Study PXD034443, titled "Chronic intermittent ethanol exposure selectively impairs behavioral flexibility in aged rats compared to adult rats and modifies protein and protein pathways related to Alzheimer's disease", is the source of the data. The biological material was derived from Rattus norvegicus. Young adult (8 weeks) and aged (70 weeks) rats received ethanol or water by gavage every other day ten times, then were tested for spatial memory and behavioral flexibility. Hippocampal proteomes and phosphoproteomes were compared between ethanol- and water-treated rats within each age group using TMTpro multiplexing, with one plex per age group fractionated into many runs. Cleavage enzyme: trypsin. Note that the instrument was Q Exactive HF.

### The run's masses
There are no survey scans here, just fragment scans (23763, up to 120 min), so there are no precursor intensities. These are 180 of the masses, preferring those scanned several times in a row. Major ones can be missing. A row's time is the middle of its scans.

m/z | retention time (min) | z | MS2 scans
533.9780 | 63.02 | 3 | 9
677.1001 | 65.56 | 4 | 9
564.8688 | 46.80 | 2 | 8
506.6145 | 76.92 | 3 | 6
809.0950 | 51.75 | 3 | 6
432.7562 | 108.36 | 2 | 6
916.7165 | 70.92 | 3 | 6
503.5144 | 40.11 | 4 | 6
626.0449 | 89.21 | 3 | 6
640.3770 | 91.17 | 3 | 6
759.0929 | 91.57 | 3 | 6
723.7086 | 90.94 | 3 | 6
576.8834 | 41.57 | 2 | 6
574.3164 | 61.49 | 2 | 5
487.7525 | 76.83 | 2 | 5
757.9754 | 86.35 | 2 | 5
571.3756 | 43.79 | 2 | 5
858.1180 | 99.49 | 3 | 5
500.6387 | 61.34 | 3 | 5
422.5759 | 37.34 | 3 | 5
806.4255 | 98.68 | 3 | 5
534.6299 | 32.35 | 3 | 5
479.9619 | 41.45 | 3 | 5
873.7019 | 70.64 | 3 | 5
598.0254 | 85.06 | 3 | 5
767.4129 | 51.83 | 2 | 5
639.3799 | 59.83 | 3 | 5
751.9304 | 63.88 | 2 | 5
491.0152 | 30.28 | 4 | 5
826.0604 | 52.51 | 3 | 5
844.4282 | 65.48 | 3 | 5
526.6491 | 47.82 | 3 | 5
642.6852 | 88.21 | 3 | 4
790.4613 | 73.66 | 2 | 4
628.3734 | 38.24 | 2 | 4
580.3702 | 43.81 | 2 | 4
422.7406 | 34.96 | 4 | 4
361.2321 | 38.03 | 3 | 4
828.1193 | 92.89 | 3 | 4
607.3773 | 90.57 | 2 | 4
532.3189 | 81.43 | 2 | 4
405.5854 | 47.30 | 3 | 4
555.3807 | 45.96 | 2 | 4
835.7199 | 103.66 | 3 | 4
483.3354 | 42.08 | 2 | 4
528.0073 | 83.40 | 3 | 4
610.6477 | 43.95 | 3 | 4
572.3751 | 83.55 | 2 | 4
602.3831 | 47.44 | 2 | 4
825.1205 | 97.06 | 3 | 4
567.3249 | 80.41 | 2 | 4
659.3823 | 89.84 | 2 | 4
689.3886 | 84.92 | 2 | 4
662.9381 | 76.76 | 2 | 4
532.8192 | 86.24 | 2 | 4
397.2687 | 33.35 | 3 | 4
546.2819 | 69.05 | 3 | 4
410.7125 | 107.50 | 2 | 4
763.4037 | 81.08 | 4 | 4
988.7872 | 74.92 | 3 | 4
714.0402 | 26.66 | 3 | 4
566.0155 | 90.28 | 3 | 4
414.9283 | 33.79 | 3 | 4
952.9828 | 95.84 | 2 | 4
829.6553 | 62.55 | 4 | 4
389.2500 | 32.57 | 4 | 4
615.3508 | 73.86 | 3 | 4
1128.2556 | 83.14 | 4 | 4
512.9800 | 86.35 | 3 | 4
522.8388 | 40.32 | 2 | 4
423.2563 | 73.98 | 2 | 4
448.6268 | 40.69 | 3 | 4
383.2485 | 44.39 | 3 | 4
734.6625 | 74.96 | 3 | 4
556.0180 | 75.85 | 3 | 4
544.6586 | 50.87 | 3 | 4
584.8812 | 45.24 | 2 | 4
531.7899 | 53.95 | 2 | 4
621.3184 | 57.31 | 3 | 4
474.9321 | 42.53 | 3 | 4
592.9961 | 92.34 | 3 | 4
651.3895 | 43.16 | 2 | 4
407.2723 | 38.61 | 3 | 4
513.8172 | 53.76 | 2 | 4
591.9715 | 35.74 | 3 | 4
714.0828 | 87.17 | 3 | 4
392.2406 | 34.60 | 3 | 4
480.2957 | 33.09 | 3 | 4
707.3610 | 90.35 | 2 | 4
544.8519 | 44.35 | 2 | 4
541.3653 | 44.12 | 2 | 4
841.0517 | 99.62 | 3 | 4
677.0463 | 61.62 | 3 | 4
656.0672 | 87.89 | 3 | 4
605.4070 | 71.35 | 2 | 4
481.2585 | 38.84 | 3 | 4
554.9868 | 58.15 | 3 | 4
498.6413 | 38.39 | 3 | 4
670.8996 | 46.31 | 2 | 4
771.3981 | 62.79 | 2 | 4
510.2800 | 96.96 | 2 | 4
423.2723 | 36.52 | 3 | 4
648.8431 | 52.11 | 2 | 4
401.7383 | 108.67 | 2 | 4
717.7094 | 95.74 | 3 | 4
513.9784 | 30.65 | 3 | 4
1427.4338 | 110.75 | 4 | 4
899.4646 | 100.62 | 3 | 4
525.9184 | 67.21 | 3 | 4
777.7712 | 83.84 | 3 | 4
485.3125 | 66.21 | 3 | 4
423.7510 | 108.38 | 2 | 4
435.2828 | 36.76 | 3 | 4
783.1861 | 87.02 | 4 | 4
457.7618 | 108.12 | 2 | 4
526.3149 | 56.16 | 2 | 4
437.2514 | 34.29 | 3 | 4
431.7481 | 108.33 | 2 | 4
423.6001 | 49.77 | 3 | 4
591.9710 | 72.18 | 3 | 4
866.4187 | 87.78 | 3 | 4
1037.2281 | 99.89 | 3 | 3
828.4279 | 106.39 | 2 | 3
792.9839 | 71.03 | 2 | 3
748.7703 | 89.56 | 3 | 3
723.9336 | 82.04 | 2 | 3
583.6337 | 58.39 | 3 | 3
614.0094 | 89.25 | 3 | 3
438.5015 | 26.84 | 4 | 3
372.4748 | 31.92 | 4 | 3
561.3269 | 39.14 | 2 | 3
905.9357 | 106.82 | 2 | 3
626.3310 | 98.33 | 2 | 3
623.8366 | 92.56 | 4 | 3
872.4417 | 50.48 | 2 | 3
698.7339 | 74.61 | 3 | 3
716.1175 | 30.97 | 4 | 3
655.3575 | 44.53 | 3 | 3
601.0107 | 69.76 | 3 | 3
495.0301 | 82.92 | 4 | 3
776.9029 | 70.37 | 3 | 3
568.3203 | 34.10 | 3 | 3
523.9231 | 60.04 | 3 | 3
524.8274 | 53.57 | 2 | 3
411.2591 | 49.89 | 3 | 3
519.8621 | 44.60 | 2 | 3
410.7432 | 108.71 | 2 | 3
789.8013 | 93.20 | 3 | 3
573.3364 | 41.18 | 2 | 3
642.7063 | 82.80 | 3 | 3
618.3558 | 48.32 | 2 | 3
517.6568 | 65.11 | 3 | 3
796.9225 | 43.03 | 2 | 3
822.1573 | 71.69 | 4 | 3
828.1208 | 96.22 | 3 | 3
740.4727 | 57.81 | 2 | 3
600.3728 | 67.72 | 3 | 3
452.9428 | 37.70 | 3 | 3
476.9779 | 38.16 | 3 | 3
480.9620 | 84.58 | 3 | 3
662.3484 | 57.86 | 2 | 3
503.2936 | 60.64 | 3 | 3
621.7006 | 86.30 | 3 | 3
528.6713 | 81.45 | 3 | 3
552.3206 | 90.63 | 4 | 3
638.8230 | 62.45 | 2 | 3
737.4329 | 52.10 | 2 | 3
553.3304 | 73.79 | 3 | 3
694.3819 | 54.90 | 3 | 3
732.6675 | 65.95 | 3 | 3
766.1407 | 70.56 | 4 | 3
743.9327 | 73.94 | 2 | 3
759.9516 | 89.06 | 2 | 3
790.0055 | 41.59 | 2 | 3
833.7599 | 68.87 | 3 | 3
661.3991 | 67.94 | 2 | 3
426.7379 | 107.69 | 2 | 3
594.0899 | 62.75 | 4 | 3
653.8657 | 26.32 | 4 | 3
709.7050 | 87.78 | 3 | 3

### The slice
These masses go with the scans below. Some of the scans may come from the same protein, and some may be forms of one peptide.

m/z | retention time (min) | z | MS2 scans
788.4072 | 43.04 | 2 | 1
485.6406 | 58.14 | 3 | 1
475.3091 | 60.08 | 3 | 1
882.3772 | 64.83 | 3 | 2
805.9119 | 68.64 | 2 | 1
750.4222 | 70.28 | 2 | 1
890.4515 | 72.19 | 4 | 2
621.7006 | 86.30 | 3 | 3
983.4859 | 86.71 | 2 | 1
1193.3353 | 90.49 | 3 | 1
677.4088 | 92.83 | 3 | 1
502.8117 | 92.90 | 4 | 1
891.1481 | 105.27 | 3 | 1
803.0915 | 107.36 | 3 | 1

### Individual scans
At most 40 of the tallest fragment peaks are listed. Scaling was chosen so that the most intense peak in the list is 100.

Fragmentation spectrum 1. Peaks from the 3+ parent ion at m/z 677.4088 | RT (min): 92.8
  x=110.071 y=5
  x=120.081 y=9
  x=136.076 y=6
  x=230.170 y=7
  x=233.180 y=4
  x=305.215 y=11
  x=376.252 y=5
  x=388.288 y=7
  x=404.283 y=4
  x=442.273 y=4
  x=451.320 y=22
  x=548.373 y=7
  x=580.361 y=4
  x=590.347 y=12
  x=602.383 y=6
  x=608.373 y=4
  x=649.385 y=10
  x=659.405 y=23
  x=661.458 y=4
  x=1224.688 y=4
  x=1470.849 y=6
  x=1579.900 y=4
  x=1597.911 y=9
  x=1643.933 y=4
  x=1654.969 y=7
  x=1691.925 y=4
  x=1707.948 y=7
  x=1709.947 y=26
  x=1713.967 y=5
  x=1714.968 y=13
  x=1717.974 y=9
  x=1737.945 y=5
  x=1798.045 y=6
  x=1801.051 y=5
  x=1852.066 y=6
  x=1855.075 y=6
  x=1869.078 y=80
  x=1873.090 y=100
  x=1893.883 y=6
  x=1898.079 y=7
Putative peptide: none found

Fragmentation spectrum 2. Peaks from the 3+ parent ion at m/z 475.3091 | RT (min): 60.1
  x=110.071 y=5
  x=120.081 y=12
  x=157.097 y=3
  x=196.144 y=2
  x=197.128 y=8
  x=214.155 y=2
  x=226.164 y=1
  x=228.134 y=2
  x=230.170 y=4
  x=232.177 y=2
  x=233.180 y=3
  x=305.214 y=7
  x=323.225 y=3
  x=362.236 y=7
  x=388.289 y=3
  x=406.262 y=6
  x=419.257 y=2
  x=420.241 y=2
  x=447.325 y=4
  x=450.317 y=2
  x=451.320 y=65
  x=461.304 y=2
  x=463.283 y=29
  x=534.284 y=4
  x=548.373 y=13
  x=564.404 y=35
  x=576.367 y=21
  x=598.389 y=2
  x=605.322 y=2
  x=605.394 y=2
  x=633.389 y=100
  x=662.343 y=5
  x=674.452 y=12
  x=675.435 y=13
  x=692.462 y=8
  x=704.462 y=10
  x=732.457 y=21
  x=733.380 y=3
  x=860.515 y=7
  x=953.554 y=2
Putative peptide: [+304.2071]-TGIGVQLK[+304.2071]
Match confidence: 0.99
Competing matches: -
Peak identities:
  x=110.071 y=5 n/a
  x=120.081 y=12 n/a
  x=157.097 y=3 int. GV
  x=196.144 y=2 n/a
  x=197.128 y=8 n/a
  x=214.155 y=2 n/a
  x=226.164 y=1 y1++
  x=228.134 y=2 int. VQ
  x=230.170 y=4 n/a
  x=232.177 y=2 n/a
  x=233.180 y=3 n/a
  x=305.214 y=7 whole tag
  x=323.225 y=3 n/a
  x=362.236 y=7 n/a
  x=388.289 y=3 n/a
  x=406.262 y=6 b1
  x=419.257 y=2 n/a
  x=420.241 y=2 n/a
  x=447.325 y=4 n/a
  x=450.317 y=2 n/a
  x=451.320 y=65 y1
  x=461.304 y=2 n/a
  x=463.283 y=29 b2
  x=534.284 y=4 n/a
  x=548.373 y=13 a3
  x=564.404 y=35 y2
  x=576.367 y=21 b3
  x=598.389 y=2 n/a
  x=605.322 y=2 n/a
  x=605.394 y=2 a4
  x=633.389 y=100 b4
  x=662.343 y=5 n/a
  x=674.452 y=12 y3-H2O
  x=675.435 y=13 y3-NH3
  x=692.462 y=8 y3
  x=704.462 y=10 a5
  x=732.457 y=21 b5
  x=733.380 y=3 n/a
  x=860.515 y=7 b6
  x=953.554 y=2 n/a

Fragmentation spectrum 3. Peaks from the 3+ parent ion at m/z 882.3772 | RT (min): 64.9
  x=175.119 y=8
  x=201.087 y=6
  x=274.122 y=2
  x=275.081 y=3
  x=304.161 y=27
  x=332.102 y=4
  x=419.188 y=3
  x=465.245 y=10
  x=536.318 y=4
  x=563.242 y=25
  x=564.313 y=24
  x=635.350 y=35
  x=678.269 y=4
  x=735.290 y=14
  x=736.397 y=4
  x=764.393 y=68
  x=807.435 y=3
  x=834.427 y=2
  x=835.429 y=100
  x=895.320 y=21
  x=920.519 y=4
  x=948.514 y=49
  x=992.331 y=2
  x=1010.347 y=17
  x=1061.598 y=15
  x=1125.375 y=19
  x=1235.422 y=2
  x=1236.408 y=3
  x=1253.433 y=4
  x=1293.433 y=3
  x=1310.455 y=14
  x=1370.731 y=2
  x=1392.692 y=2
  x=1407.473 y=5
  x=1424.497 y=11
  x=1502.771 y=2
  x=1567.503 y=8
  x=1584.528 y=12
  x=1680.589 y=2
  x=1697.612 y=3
Putative peptide: [+304.2071]-C[+57.0215]VAEALLC[+57.0215]NGQDDC[+57.0215]GDGSDER
Match confidence: 0.99
Competing matches: -
Peak identities:
  x=175.119 y=8 y1
  x=201.087 y=6 int. AE
  x=274.122 y=2 int. LC[+57.0215]
  x=275.081 y=3 int. C[+57.0215]N
  x=304.161 y=27 y2
  x=332.102 y=4 int. C[+57.0215]NG
  x=419.188 y=3 y3
  x=465.245 y=10 b1
  x=536.318 y=4 a2
  x=563.242 y=25 y5
  x=564.313 y=24 b2
  x=635.350 y=35 b3
  x=678.269 y=4 y6
  x=735.290 y=14 y7
  x=736.397 y=4 a4
  x=764.393 y=68 b4
  x=807.435 y=3 a5
  x=834.427 y=2 n/a
  x=835.429 y=100 b5
  x=895.320 y=21 y8
  x=920.519 y=4 a6
  x=948.514 y=49 b6
  x=992.331 y=2 y9-H2O
  x=1010.347 y=17 y9
  x=1061.598 y=15 b7
  x=1125.375 y=19 y10
  x=1235.422 y=2 y11-H2O
  x=1236.408 y=3 y11-NH3
  x=1253.433 y=4 y11
  x=1293.433 y=3 y12-NH3
  x=1310.455 y=14 y12
  x=1370.731 y=2 n/a
  x=1392.692 y=2 b10
  x=1407.473 y=5 y13-NH3
  x=1424.497 y=11 y13
  x=1502.771 y=2 n/a
  x=1567.503 y=8 y14-NH3
  x=1584.528 y=12 y14
  x=1680.589 y=2 y15-NH3
  x=1697.612 y=3 y15

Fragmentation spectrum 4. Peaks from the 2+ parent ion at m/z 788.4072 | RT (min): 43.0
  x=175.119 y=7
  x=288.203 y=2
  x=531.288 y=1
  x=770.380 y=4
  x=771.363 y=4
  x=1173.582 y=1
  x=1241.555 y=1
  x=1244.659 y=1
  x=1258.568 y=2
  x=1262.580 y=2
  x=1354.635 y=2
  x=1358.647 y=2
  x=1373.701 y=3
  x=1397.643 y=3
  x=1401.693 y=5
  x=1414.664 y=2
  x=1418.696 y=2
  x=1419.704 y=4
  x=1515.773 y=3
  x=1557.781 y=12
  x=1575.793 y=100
Putative peptide: [+304.2071]-EQVANSAFVER with a sodium ion in place of a proton (+21.982 Da); the site is not settled
Match confidence: 0.40
Competing matches: -
Peak identities:
  x=175.119 y=7 y1
  x=288.203 y=2 n/a
  x=531.288 y=1 n/a
  x=770.380 y=4 n/a
  x=771.363 y=4 n/a
  x=1173.582 y=1 b8
  x=1241.555 y=1 n/a
  x=1244.659 y=1 n/a
  x=1258.568 y=2 n/a
  x=1262.580 y=2 n/a
  x=1354.635 y=2 n/a
  x=1358.647 y=2 n/a
  x=1373.701 y=3 a10
  x=1397.643 y=3 n/a
  x=1401.693 y=5 b10
  x=1414.664 y=2 n/a
  x=1418.696 y=2 n/a
  x=1419.704 y=4 n/a
  x=1515.773 y=3 n/a
  x=1557.781 y=12 n/a
  x=1575.793 y=100 n/a

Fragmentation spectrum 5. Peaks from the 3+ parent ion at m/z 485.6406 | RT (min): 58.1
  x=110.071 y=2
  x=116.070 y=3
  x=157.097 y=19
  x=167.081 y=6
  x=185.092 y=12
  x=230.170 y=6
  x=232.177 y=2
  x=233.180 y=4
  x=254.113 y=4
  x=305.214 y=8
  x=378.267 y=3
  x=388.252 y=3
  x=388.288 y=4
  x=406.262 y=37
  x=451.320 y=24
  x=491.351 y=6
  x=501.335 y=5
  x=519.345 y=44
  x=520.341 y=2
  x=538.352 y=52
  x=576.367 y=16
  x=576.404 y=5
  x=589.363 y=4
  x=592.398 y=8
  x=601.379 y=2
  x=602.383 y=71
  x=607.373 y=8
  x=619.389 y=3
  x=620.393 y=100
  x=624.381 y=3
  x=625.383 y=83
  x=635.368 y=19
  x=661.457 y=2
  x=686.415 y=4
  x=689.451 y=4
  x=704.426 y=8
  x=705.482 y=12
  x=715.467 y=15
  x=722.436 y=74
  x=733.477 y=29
Putative peptide: [+304.2071]-TITLPSSK[+304.2071]
Match confidence: 0.99
Competing matches: -
Peak identities:
  x=110.071 y=2 n/a
  x=116.070 y=3 n/a
  x=157.097 y=19 int. PS-CO
  x=167.081 y=6 int. PS-H2O
  x=185.092 y=12 int. PS
  x=230.170 y=6 n/a
  x=232.177 y=2 n/a
  x=233.180 y=4 n/a
  x=254.113 y=4 n/a
  x=305.214 y=8 whole tag
  x=378.267 y=3 a1
  x=388.252 y=3 n/a
  x=388.288 y=4 n/a
  x=406.262 y=37 b1
  x=451.320 y=24 y1
  x=491.351 y=6 a2
  x=501.335 y=5 b2-H2O
  x=519.345 y=44 b2
  x=520.341 y=2 y2-H2O
  x=538.352 y=52 y2
  x=576.367 y=16 n/a
  x=576.404 y=5 n/a
  x=589.363 y=4 n/a
  x=592.398 y=8 a3
  x=601.379 y=2 n/a
  x=602.383 y=71 b3-H2O
  x=607.373 y=8 y3-H2O
  x=619.389 y=3 n/a
  x=620.393 y=100 b3
  x=624.381 y=3 n/a
  x=625.383 y=83 y3
  x=635.368 y=19 n/a
  x=661.457 y=2 n/a
  x=686.415 y=4 n/a
  x=689.451 y=4 n/a
  x=704.426 y=8 y4-H2O
  x=705.482 y=12 a4
  x=715.467 y=15 b4-H2O
  x=722.436 y=74 y4
  x=733.477 y=29 b4

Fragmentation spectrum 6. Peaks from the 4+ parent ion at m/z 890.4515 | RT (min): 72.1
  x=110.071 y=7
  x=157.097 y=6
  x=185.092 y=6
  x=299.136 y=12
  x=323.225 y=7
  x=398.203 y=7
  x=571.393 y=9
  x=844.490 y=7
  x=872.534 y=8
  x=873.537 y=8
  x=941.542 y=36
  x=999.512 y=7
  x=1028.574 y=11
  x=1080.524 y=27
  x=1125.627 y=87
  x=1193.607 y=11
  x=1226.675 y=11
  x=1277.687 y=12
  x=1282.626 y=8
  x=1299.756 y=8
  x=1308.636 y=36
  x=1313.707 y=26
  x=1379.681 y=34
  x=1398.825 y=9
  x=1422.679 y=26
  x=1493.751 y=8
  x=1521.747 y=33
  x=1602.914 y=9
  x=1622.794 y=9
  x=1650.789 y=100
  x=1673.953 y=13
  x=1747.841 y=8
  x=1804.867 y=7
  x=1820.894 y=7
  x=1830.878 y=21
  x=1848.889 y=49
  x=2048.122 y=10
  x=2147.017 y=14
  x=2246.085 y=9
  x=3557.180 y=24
Putative peptide: [+304.2071]-RDTSSNDIN[+0.9840]GGVEPTPSNVSTPSPSADLLGLR
Match confidence: 0.98
Competing matches: -
Peak identities:
  x=110.071 y=7 n/a
  x=157.097 y=6 int. GV
  x=185.092 y=6 int. PS
  x=299.136 y=12 int. PSN
  x=323.225 y=7 n/a
  x=398.203 y=7 int. PSNV
  x=571.393 y=9 y5
  x=844.490 y=7 y8
  x=872.534 y=8 n/a
  x=873.537 y=8 n/a
  x=941.542 y=36 y9
  x=999.512 y=7 n/a
  x=1028.574 y=11 y10
  x=1080.524 y=27 b7
  x=1125.627 y=87 y11
  x=1193.607 y=11 b8
  x=1226.675 y=11 y12
  x=1277.687 y=12 n/a
  x=1282.626 y=8 n/a
  x=1299.756 y=8 n/a
  x=1308.636 y=36 b9
  x=1313.707 y=26 y13
  x=1379.681 y=34 n/a
  x=1398.825 y=9 n/a
  x=1422.679 y=26 b11
  x=1493.751 y=8 a12
  x=1521.747 y=33 b12
  x=1602.914 y=9 n/a
  x=1622.794 y=9 a13
  x=1650.789 y=100 b13
  x=1673.953 y=13 n/a
  x=1747.841 y=8 b14
  x=1804.867 y=7 n/a
  x=1820.894 y=7 a15
  x=1830.878 y=21 b15-H2O
  x=1848.889 y=49 b15
  x=2048.122 y=10 n/a
  x=2147.017 y=14 b18
  x=2246.085 y=9 b19
  x=3557.180 y=24 n/a

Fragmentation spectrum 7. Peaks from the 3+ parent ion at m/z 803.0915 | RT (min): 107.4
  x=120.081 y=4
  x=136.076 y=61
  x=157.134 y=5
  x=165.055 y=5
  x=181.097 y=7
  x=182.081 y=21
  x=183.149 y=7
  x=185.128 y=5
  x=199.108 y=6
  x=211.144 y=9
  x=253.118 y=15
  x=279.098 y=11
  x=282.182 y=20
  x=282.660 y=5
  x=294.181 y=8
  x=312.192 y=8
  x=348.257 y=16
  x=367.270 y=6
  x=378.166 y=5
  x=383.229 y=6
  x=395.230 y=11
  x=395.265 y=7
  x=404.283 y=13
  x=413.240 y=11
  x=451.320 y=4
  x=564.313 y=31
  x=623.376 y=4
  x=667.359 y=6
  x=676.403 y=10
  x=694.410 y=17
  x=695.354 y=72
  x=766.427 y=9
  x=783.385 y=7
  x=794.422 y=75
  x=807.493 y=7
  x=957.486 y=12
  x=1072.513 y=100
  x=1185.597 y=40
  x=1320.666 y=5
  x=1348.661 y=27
Putative peptide: [+304.2071]-VC[+57.0215]MVYDLYPTLTPLAIAY
Match confidence: 0.99
Competing matches: -
Peak identities:
  x=120.081 y=4 n/a
  x=136.076 y=61 immonium Y
  x=157.134 y=5 int. LA-CO
  x=165.055 y=5 n/a
  x=181.097 y=7 int. PT-H2O
  x=182.081 y=21 y1
  x=183.149 y=7 int. PL-CO
  x=185.128 y=5 int. LA
  x=199.108 y=6 int. PT
  x=211.144 y=9 int. PL
  x=253.118 y=15 y2
  x=279.098 y=11 int. YD
  x=282.182 y=20 int. PLA
  x=282.660 y=5 n/a
  x=294.181 y=8 int. PTL-H2O
  x=312.192 y=8 int. PTL
  x=348.257 y=16 n/a
  x=367.270 y=6 n/a
  x=378.166 y=5 int. VYD
  x=383.229 y=6 int. TPLA
  x=395.230 y=11 n/a
  x=395.265 y=7 int. PLAI
  x=404.283 y=13 b1
  x=413.240 y=11 int. PTLT
  x=451.320 y=4 n/a
  x=564.313 y=31 b2
  x=623.376 y=4 int. PTLTPL
  x=667.359 y=6 a3
  x=676.403 y=10 n/a
  x=694.410 y=17 n/a
  x=695.354 y=72 b3
  x=766.427 y=9 a4
  x=783.385 y=7 n/a
  x=794.422 y=75 b4
  x=807.493 y=7 n/a
  x=957.486 y=12 b5
  x=1072.513 y=100 b6
  x=1185.597 y=40 b7
  x=1320.666 y=5 a8
  x=1348.661 y=27 b8

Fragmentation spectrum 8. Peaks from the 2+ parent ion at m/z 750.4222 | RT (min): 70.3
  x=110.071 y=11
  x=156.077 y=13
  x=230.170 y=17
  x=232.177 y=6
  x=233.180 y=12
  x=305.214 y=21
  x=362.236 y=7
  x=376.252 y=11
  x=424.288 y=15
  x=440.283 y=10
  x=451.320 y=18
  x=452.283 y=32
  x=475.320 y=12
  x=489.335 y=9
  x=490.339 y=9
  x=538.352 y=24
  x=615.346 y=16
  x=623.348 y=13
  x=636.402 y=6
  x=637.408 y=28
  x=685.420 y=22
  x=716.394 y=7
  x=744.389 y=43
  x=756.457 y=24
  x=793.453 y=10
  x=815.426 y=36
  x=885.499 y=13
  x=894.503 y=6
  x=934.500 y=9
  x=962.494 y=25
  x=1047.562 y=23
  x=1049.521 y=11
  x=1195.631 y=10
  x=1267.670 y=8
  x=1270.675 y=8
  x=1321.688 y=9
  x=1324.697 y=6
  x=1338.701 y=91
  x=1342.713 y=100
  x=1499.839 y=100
Putative peptide: [+304.2071]-FYEAFSK[+304.2071]
Match confidence: 0.99
Competing matches: -
Peak identities:
  x=110.071 y=11 n/a
  x=156.077 y=13 n/a
  x=230.170 y=17 n/a
  x=232.177 y=6 n/a
  x=233.180 y=12 n/a
  x=305.214 y=21 whole tag
  x=362.236 y=7 n/a
  x=376.252 y=11 n/a
  x=424.288 y=15 a1
  x=440.283 y=10 n/a
  x=451.320 y=18 y1
  x=452.283 y=32 b1
  x=475.320 y=12 n/a
  x=489.335 y=9 n/a
  x=490.339 y=9 n/a
  x=538.352 y=24 y2
  x=615.346 y=16 b2
  x=623.348 y=13 n/a
  x=636.402 y=6 n/a
  x=637.408 y=28 n/a
  x=685.420 y=22 y3
  x=716.394 y=7 a3
  x=744.389 y=43 b3
  x=756.457 y=24 y4
  x=793.453 y=10 n/a
  x=815.426 y=36 b4
  x=885.499 y=13 y5
  x=894.503 y=6 n/a
  x=934.500 y=9 a5
  x=962.494 y=25 b5
  x=1047.562 y=23 n/a
  x=1049.521 y=11 b6
  x=1195.631 y=10 n/a
  x=1267.670 y=8 n/a
  x=1270.675 y=8 n/a
  x=1321.688 y=9 n/a
  x=1324.697 y=6 n/a
  x=1338.701 y=91 n/a
  x=1342.713 y=100 n/a
  x=1499.839 y=100 precursor

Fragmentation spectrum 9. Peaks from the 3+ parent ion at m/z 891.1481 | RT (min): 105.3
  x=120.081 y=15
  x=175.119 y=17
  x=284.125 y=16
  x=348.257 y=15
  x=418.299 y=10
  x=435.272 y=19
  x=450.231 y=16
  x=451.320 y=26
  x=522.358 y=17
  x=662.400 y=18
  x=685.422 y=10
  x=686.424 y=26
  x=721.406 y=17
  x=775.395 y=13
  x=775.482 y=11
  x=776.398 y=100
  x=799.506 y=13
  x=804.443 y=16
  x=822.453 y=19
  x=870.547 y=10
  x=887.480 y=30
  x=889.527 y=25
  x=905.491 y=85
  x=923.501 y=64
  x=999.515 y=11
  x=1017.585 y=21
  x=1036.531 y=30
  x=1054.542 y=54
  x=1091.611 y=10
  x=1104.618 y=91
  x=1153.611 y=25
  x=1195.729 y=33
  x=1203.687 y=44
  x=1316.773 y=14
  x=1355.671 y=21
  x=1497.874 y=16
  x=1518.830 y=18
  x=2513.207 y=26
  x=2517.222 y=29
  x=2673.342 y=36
Putative peptide: [+304.2071]-LTSDTTMVSDLVSQNINIFLR
Match confidence: 0.99
Competing matches: -
Peak identities:
  x=120.081 y=15 immonium F
  x=175.119 y=17 y1
  x=284.125 y=16 n/a
  x=348.257 y=15 n/a
  x=418.299 y=10 b1
  x=435.272 y=19 y3
  x=450.231 y=16 n/a
  x=451.320 y=26 n/a
  x=522.358 y=17 n/a
  x=662.400 y=18 y5
  x=685.422 y=10 n/a
  x=686.424 y=26 n/a
  x=721.406 y=17 b4
  x=775.395 y=13 n/a
  x=775.482 y=11 y6
  x=776.398 y=100 n/a
  x=799.506 y=13 n/a
  x=804.443 y=16 b5-H2O
  x=822.453 y=19 b5
  x=870.547 y=10 n/a
  x=887.480 y=30 n/a
  x=889.527 y=25 y7
  x=905.491 y=85 b6-H2O
  x=923.501 y=64 b6
  x=999.515 y=11 n/a
  x=1017.585 y=21 y8
  x=1036.531 y=30 b7-H2O
  x=1054.542 y=54 b7
  x=1091.611 y=10 n/a
  x=1104.618 y=91 y9
  x=1153.611 y=25 b8
  x=1195.729 y=33 n/a
  x=1203.687 y=44 y10
  x=1316.773 y=14 y11
  x=1355.671 y=21 b10
  x=1497.874 y=16 n/a
  x=1518.830 y=18 y13
  x=2513.207 y=26 n/a
  x=2517.222 y=29 n/a
  x=2673.342 y=36 n/a

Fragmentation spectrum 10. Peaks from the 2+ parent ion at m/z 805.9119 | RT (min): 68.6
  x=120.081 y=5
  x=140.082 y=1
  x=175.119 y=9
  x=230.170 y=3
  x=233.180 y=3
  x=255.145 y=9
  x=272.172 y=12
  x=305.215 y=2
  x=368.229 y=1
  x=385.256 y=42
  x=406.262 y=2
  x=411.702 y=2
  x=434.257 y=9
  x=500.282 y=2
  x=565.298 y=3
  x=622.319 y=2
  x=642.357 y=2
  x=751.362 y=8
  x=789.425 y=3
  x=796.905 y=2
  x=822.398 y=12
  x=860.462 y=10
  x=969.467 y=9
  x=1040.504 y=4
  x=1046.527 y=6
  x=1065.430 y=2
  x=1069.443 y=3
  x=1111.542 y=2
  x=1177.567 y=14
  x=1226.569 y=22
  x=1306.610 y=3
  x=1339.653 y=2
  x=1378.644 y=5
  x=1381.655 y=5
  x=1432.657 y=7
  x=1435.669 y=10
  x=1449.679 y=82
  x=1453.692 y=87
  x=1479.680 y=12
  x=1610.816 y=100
Putative peptide: [+304.2071]-EMGEAFAADIPR
Match confidence: 0.99
Competing matches: -
Peak identities:
  x=120.081 y=5 immonium F
  x=140.082 y=1 n/a
  x=175.119 y=9 y1
  x=230.170 y=3 n/a
  x=233.180 y=3 n/a
  x=255.145 y=9 y2-NH3
  x=272.172 y=12 y2
  x=305.215 y=2 whole tag
  x=368.229 y=1 y3-NH3
  x=385.256 y=42 y3
  x=406.262 y=2 a1
  x=411.702 y=2 n/a
  x=434.257 y=9 b1
  x=500.282 y=2 y4
  x=565.298 y=3 b2
  x=622.319 y=2 b3
  x=642.357 y=2 y6
  x=751.362 y=8 b4
  x=789.425 y=3 y7
  x=796.905 y=2 precursor-H2O++
  x=822.398 y=12 b5
  x=860.462 y=10 y8
  x=969.467 y=9 b6
  x=1040.504 y=4 b7
  x=1046.527 y=6 y10
  x=1065.430 y=2 n/a
  x=1069.443 y=3 n/a
  x=1111.542 y=2 b8
  x=1177.567 y=14 y11
  x=1226.569 y=22 b9
  x=1306.610 y=3 n/a
  x=1339.653 y=2 b10
  x=1378.644 y=5 n/a
  x=1381.655 y=5 n/a
  x=1432.657 y=7 n/a
  x=1435.669 y=10 n/a
  x=1449.679 y=82 n/a
  x=1453.692 y=87 n/a
  x=1479.680 y=12 n/a
  x=1610.816 y=100 precursor

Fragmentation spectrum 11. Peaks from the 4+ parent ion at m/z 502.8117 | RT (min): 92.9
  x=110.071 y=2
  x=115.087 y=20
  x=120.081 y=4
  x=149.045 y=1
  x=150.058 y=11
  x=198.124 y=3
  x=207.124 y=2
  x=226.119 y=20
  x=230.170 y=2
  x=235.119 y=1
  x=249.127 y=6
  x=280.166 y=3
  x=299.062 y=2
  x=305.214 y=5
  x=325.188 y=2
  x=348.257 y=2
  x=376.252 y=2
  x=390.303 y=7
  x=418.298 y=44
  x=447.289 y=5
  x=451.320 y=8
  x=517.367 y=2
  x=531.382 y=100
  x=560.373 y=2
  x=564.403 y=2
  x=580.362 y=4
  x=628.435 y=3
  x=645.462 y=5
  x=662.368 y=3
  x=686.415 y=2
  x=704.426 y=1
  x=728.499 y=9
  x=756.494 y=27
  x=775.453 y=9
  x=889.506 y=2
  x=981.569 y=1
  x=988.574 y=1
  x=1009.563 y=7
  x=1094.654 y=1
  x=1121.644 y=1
Putative peptide: [+304.2071]-AALSGANVLTLIEK[+304.2071]
Match confidence: 0.90
Competing matches: -
Peak identities:
  x=110.071 y=2 n/a
  x=115.087 y=20 n/a
  x=120.081 y=4 n/a
  x=149.045 y=1 n/a
  x=150.058 y=11 n/a
  x=198.124 y=3 n/a
  x=207.124 y=2 n/a
  x=226.119 y=20 n/a
  x=230.170 y=2 n/a
  x=235.119 y=1 n/a
  x=249.127 y=6 n/a
  x=280.166 y=3 n/a
  x=299.062 y=2 n/a
  x=305.214 y=5 whole tag
  x=325.188 y=2 n/a
  x=348.257 y=2 a1
  x=376.252 y=2 b1
  x=390.303 y=7 n/a
  x=418.298 y=44 n/a
  x=447.289 y=5 b2
  x=451.320 y=8 y1
  x=517.367 y=2 n/a
  x=531.382 y=100 n/a
  x=560.373 y=2 b3
  x=564.403 y=2 n/a
  x=580.362 y=4 y2
  x=628.435 y=3 n/a
  x=645.462 y=5 n/a
  x=662.368 y=3 n/a
  x=686.415 y=2 b5-H2O
  x=704.426 y=1 b5
  x=728.499 y=9 n/a
  x=756.494 y=27 n/a
  x=775.453 y=9 n/a
  x=889.506 y=2 b7
  x=981.569 y=1 n/a
  x=988.574 y=1 b8
  x=1009.563 y=7 n/a
  x=1094.654 y=1 n/a
  x=1121.644 y=1 n/a

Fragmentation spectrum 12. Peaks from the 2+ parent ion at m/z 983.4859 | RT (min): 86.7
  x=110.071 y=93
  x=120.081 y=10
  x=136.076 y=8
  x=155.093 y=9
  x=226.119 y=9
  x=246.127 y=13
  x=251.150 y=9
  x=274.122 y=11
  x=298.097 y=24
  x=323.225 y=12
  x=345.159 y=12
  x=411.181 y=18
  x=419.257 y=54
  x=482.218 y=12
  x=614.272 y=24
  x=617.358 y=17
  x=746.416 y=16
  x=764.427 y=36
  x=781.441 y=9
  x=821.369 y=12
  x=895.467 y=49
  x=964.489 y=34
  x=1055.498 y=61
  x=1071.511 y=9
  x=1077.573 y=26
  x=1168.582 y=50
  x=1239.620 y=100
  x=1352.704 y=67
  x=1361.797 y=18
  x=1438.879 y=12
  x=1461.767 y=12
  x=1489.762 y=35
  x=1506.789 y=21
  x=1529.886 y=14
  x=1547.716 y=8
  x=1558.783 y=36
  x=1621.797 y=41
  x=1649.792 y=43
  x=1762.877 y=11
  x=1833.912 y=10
Putative peptide: [+304.2071]-NPTFMC[+57.0215]LALHC[+57.0215]IAN
Match confidence: 0.99
Competing matches: -
Peak identities:
  x=110.071 y=93 immonium H
  x=120.081 y=10 immonium F
  x=136.076 y=8 n/a
  x=155.093 y=9 n/a
  x=226.119 y=9 n/a
  x=246.127 y=13 int. C[+57.0215]L-CO
  x=251.150 y=9 int. LH
  x=274.122 y=11 int. C[+57.0215]L
  x=298.097 y=24 int. HC[+57.0215]
  x=323.225 y=12 n/a
  x=345.159 y=12 int. C[+57.0215]LA
  x=411.181 y=18 int. LHC[+57.0215]
  x=419.257 y=54 b1
  x=482.218 y=12 int. ALHC[+57.0215]
  x=614.272 y=24 y5
  x=617.358 y=17 b3
  x=746.416 y=16 b4-H2O
  x=764.427 y=36 b4
  x=781.441 y=9 n/a
  x=821.369 y=12 n/a
  x=895.467 y=49 b5
  x=964.489 y=34 n/a
  x=1055.498 y=61 b6
  x=1071.511 y=9 y9
  x=1077.573 y=26 n/a
  x=1168.582 y=50 b7
  x=1239.620 y=100 b8
  x=1352.704 y=67 b9
  x=1361.797 y=18 n/a
  x=1438.879 y=12 n/a
  x=1461.767 y=12 a10
  x=1489.762 y=35 b10
  x=1506.789 y=21 n/a
  x=1529.886 y=14 n/a
  x=1547.716 y=8 y13
  x=1558.783 y=36 n/a
  x=1621.797 y=41 a11
  x=1649.792 y=43 b11
  x=1762.877 y=11 b12
  x=1833.912 y=10 b13

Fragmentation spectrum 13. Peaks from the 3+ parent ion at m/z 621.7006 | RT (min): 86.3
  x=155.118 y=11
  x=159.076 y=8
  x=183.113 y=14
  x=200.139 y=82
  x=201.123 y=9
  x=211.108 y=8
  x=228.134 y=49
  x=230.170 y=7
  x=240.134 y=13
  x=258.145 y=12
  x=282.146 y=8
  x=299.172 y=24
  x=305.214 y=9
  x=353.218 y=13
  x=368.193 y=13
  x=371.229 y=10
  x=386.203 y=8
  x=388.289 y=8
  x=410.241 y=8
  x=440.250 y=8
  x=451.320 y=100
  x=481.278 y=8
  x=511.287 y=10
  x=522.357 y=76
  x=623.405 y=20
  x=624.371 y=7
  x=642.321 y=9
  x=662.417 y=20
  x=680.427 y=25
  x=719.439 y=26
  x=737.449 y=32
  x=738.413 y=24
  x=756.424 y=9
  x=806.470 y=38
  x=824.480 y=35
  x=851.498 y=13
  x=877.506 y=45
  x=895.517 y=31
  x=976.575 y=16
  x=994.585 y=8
Putative peptide: NLASLGLSLVASGGTAK[+304.2071]
Match confidence: 0.99
Competing matches: -
Peak identities:
  x=155.118 y=11 n/a
  x=159.076 y=8 int. AS
  x=183.113 y=14 int. SL-H2O
  x=200.139 y=82 a2
  x=201.123 y=9 int. SL
  x=211.108 y=8 b2-NH3
  x=228.134 y=49 b2
  x=230.170 y=7 n/a
  x=240.134 y=13 int. SLG-H2O
  x=258.145 y=12 int. SLG
  x=282.146 y=8 b3-NH3
  x=299.172 y=24 b3
  x=305.214 y=9 whole tag
  x=353.218 y=13 n/a
  x=368.193 y=13 b4-H2O
  x=371.229 y=10 int. SLGL
  x=386.203 y=8 b4
  x=388.289 y=8 n/a
  x=410.241 y=8 n/a
  x=440.250 y=8 n/a
  x=451.320 y=100 y1
  x=481.278 y=8 b5-H2O
  x=511.287 y=10 n/a
  x=522.357 y=76 y2
  x=623.405 y=20 y3
  x=624.371 y=7 n/a
  x=642.321 y=9 n/a
  x=662.417 y=20 y4-H2O
  x=680.427 y=25 y4
  x=719.439 y=26 y5-H2O
  x=737.449 y=32 y5
  x=738.413 y=24 b8-H2O
  x=756.424 y=9 b8
  x=806.470 y=38 y6-H2O
  x=824.480 y=35 y6
  x=851.498 y=13 b9-H2O
  x=877.506 y=45 y7-H2O
  x=895.517 y=31 y7
  x=976.575 y=16 y8-H2O
  x=994.585 y=8 y8

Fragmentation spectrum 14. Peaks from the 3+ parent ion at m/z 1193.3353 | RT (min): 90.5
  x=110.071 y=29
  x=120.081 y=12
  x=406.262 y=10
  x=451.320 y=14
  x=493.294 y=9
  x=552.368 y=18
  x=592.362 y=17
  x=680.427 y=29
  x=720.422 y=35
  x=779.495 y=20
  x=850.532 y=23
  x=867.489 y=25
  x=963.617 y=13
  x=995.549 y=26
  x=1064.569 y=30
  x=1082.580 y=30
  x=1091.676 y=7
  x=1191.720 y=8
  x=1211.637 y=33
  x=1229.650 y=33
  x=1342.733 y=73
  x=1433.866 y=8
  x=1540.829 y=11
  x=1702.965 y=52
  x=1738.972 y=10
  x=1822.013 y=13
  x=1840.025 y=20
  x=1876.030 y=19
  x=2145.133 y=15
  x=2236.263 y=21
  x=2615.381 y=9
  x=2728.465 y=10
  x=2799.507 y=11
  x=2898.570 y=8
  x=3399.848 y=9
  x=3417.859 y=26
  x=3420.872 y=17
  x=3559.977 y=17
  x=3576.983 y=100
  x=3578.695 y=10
Putative peptide: [+304.2071]-TSVQFQSFLPTVVHPGDLQTQLAVQTK[+304.2071]
Match confidence: 0.99
Competing matches: -
Peak identities:
  x=110.071 y=29 immonium H
  x=120.081 y=12 immonium F
  x=406.262 y=10 b1
  x=451.320 y=14 y1
  x=493.294 y=9 b2
  x=552.368 y=18 y2
  x=592.362 y=17 b3
  x=680.427 y=29 y3
  x=720.422 y=35 b4
  x=779.495 y=20 y4
  x=850.532 y=23 y5
  x=867.489 y=25 b5
  x=963.617 y=13 y6
  x=995.549 y=26 b6
  x=1064.569 y=30 b7-H2O
  x=1082.580 y=30 b7
  x=1091.676 y=7 y7
  x=1191.720 y=8 n/a
  x=1211.637 y=33 b8-H2O
  x=1229.650 y=33 b8
  x=1342.733 y=73 b9
  x=1433.866 y=8 y10
  x=1540.829 y=11 b11
  x=1702.965 y=52 y13
  x=1738.972 y=10 b13
  x=1822.013 y=13 y14-H2O
  x=1840.025 y=20 y14
  x=1876.030 y=19 b14
  x=2145.133 y=15 b17
  x=2236.263 y=21 y18
  x=2615.381 y=9 b21
  x=2728.465 y=10 b22
  x=2799.507 y=11 b23
  x=2898.570 y=8 b24
  x=3399.848 y=9 n/a
  x=3417.859 y=26 n/a
  x=3420.872 y=17 n/a
  x=3559.977 y=17 n/a
  x=3576.983 y=100 n/a
  x=3578.695 y=10 n/a

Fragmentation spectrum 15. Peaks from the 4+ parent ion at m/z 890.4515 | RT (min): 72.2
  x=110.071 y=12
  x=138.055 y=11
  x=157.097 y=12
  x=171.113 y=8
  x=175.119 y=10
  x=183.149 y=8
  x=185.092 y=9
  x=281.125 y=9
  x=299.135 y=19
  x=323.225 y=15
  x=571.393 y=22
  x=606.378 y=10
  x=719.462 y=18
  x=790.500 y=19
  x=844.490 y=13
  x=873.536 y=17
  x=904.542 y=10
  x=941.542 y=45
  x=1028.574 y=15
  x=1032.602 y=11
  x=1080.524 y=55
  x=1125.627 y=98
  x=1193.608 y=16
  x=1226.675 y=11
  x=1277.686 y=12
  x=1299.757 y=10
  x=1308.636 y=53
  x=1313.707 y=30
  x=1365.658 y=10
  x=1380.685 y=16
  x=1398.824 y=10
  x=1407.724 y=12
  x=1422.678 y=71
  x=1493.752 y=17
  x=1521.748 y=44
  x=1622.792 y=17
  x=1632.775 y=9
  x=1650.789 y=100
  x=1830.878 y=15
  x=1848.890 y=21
The same precursor as scan 6 and at about the same time. Shared peaks include that scan's b15, y5, y8, y9, y10, y11, y12 and y13.
Putative peptide: [+304.2071]-RDTSSNDIN[+0.9840]GGVEPTPSNVSTPSPSADLLGLR
Match confidence: 0.98
Competing matches: -
Peak identities:
  x=110.071 y=12 n/a
  x=138.055 y=11 n/a
  x=157.097 y=12 int. GV
  x=171.113 y=8 int. LG
  x=175.119 y=10 y1
  x=183.149 y=8 n/a
  x=185.092 y=9 int. PS
  x=281.125 y=9 int. PSN-H2O
  x=299.135 y=19 int. PSN
  x=323.225 y=15 n/a
  x=571.393 y=22 y5
  x=606.378 y=10 n/a
  x=719.462 y=18 n/a
  x=790.500 y=19 n/a
  x=844.490 y=13 y8
  x=873.536 y=17 n/a
  x=904.542 y=10 n/a
  x=941.542 y=45 y9
  x=1028.574 y=15 y10
  x=1032.602 y=11 n/a
  x=1080.524 y=55 b7
  x=1125.627 y=98 y11
  x=1193.608 y=16 b8
  x=1226.675 y=11 y12
  x=1277.686 y=12 n/a
  x=1299.757 y=10 n/a
  x=1308.636 y=53 b9
  x=1313.707 y=30 y13
  x=1365.658 y=10 b10
  x=1380.685 y=16 n/a
  x=1398.824 y=10 n/a
  x=1407.724 y=12 n/a
  x=1422.678 y=71 b11
  x=1493.752 y=17 a12
  x=1521.748 y=44 b12
  x=1622.792 y=17 a13
  x=1632.775 y=9 b13-H2O
  x=1650.789 y=100 b13
  x=1830.878 y=15 b15-H2O
  x=1848.890 y=21 b15

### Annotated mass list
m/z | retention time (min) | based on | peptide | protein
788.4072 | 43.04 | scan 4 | [+304.2071]-EQVANSAFVER, carrying a sodium ion in place of a proton (+21.982 Da) at an undetermined site (only a guess) | Hsp90ab1, if the peptide is right
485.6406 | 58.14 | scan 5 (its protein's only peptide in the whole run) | [+304.2071]-TITLPSSK[+304.2071] | Washc2 (rests on one peptide)
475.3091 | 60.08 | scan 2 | [+304.2071]-TGIGVQLK[+304.2071] | Lrp1
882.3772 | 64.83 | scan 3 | [+304.2071]-C[+57.0215]VAEALLC[+57.0215]NGQDDC[+57.0215]GDGSDER | Lrp1
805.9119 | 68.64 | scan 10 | [+304.2071]-EMGEAFAADIPR | Ap2a1
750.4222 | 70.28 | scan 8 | [+304.2071]-FYEAFSK[+304.2071] | Hsp90ab1
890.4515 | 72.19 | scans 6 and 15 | [+304.2071]-RDTSSNDIN[+0.9840]GGVEPTPSNVSTPSPSADLLGLR | Ap2a1
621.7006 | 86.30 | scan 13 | NLASLGLSLVASGGTAK[+304.2071] | Atic
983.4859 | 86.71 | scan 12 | [+304.2071]-NPTFMC[+57.0215]LALHC[+57.0215]IAN | Ap2a1
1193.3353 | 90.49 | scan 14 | [+304.2071]-TSVQFQSFLPTVVHPGDLQTQLAVQTK[+304.2071] | Ap2a1
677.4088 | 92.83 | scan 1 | unlabelled | -
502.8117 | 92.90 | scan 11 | [+304.2071]-AALSGANVLTLIEK[+304.2071] | Lrp1
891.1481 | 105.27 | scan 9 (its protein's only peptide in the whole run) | [+304.2071]-LTSDTTMVSDLVSQNINIFLR | Abcb9 (rests on one peptide)
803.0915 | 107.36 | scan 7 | [+304.2071]-VC[+57.0215]MVYDLYPTLTPLAIAY | Atic

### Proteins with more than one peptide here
- Scans 2, 3 and 11: 3 peptides of Prolow-density lipoprotein receptor-related protein 1 (Lrp1, G3V928). These scans cover residues 2137-2144, 2362-2375 and 2918-2938 of its 4545 residues.
- Scans 6, 10, 12, 14 and 15: 4 peptides of AP-2 complex subunit alpha (Ap2a1, D3ZUY8). These scans cover residues 124-137, 142-153, 633-664 and 784-810 of its 977 residues.
- Scans 7 and 13: 2 peptides of Bifunctional purine biosynthesis protein ATIC (Atic, O35567). These scans cover residues 23-39 and 286-303 of its 592 residues.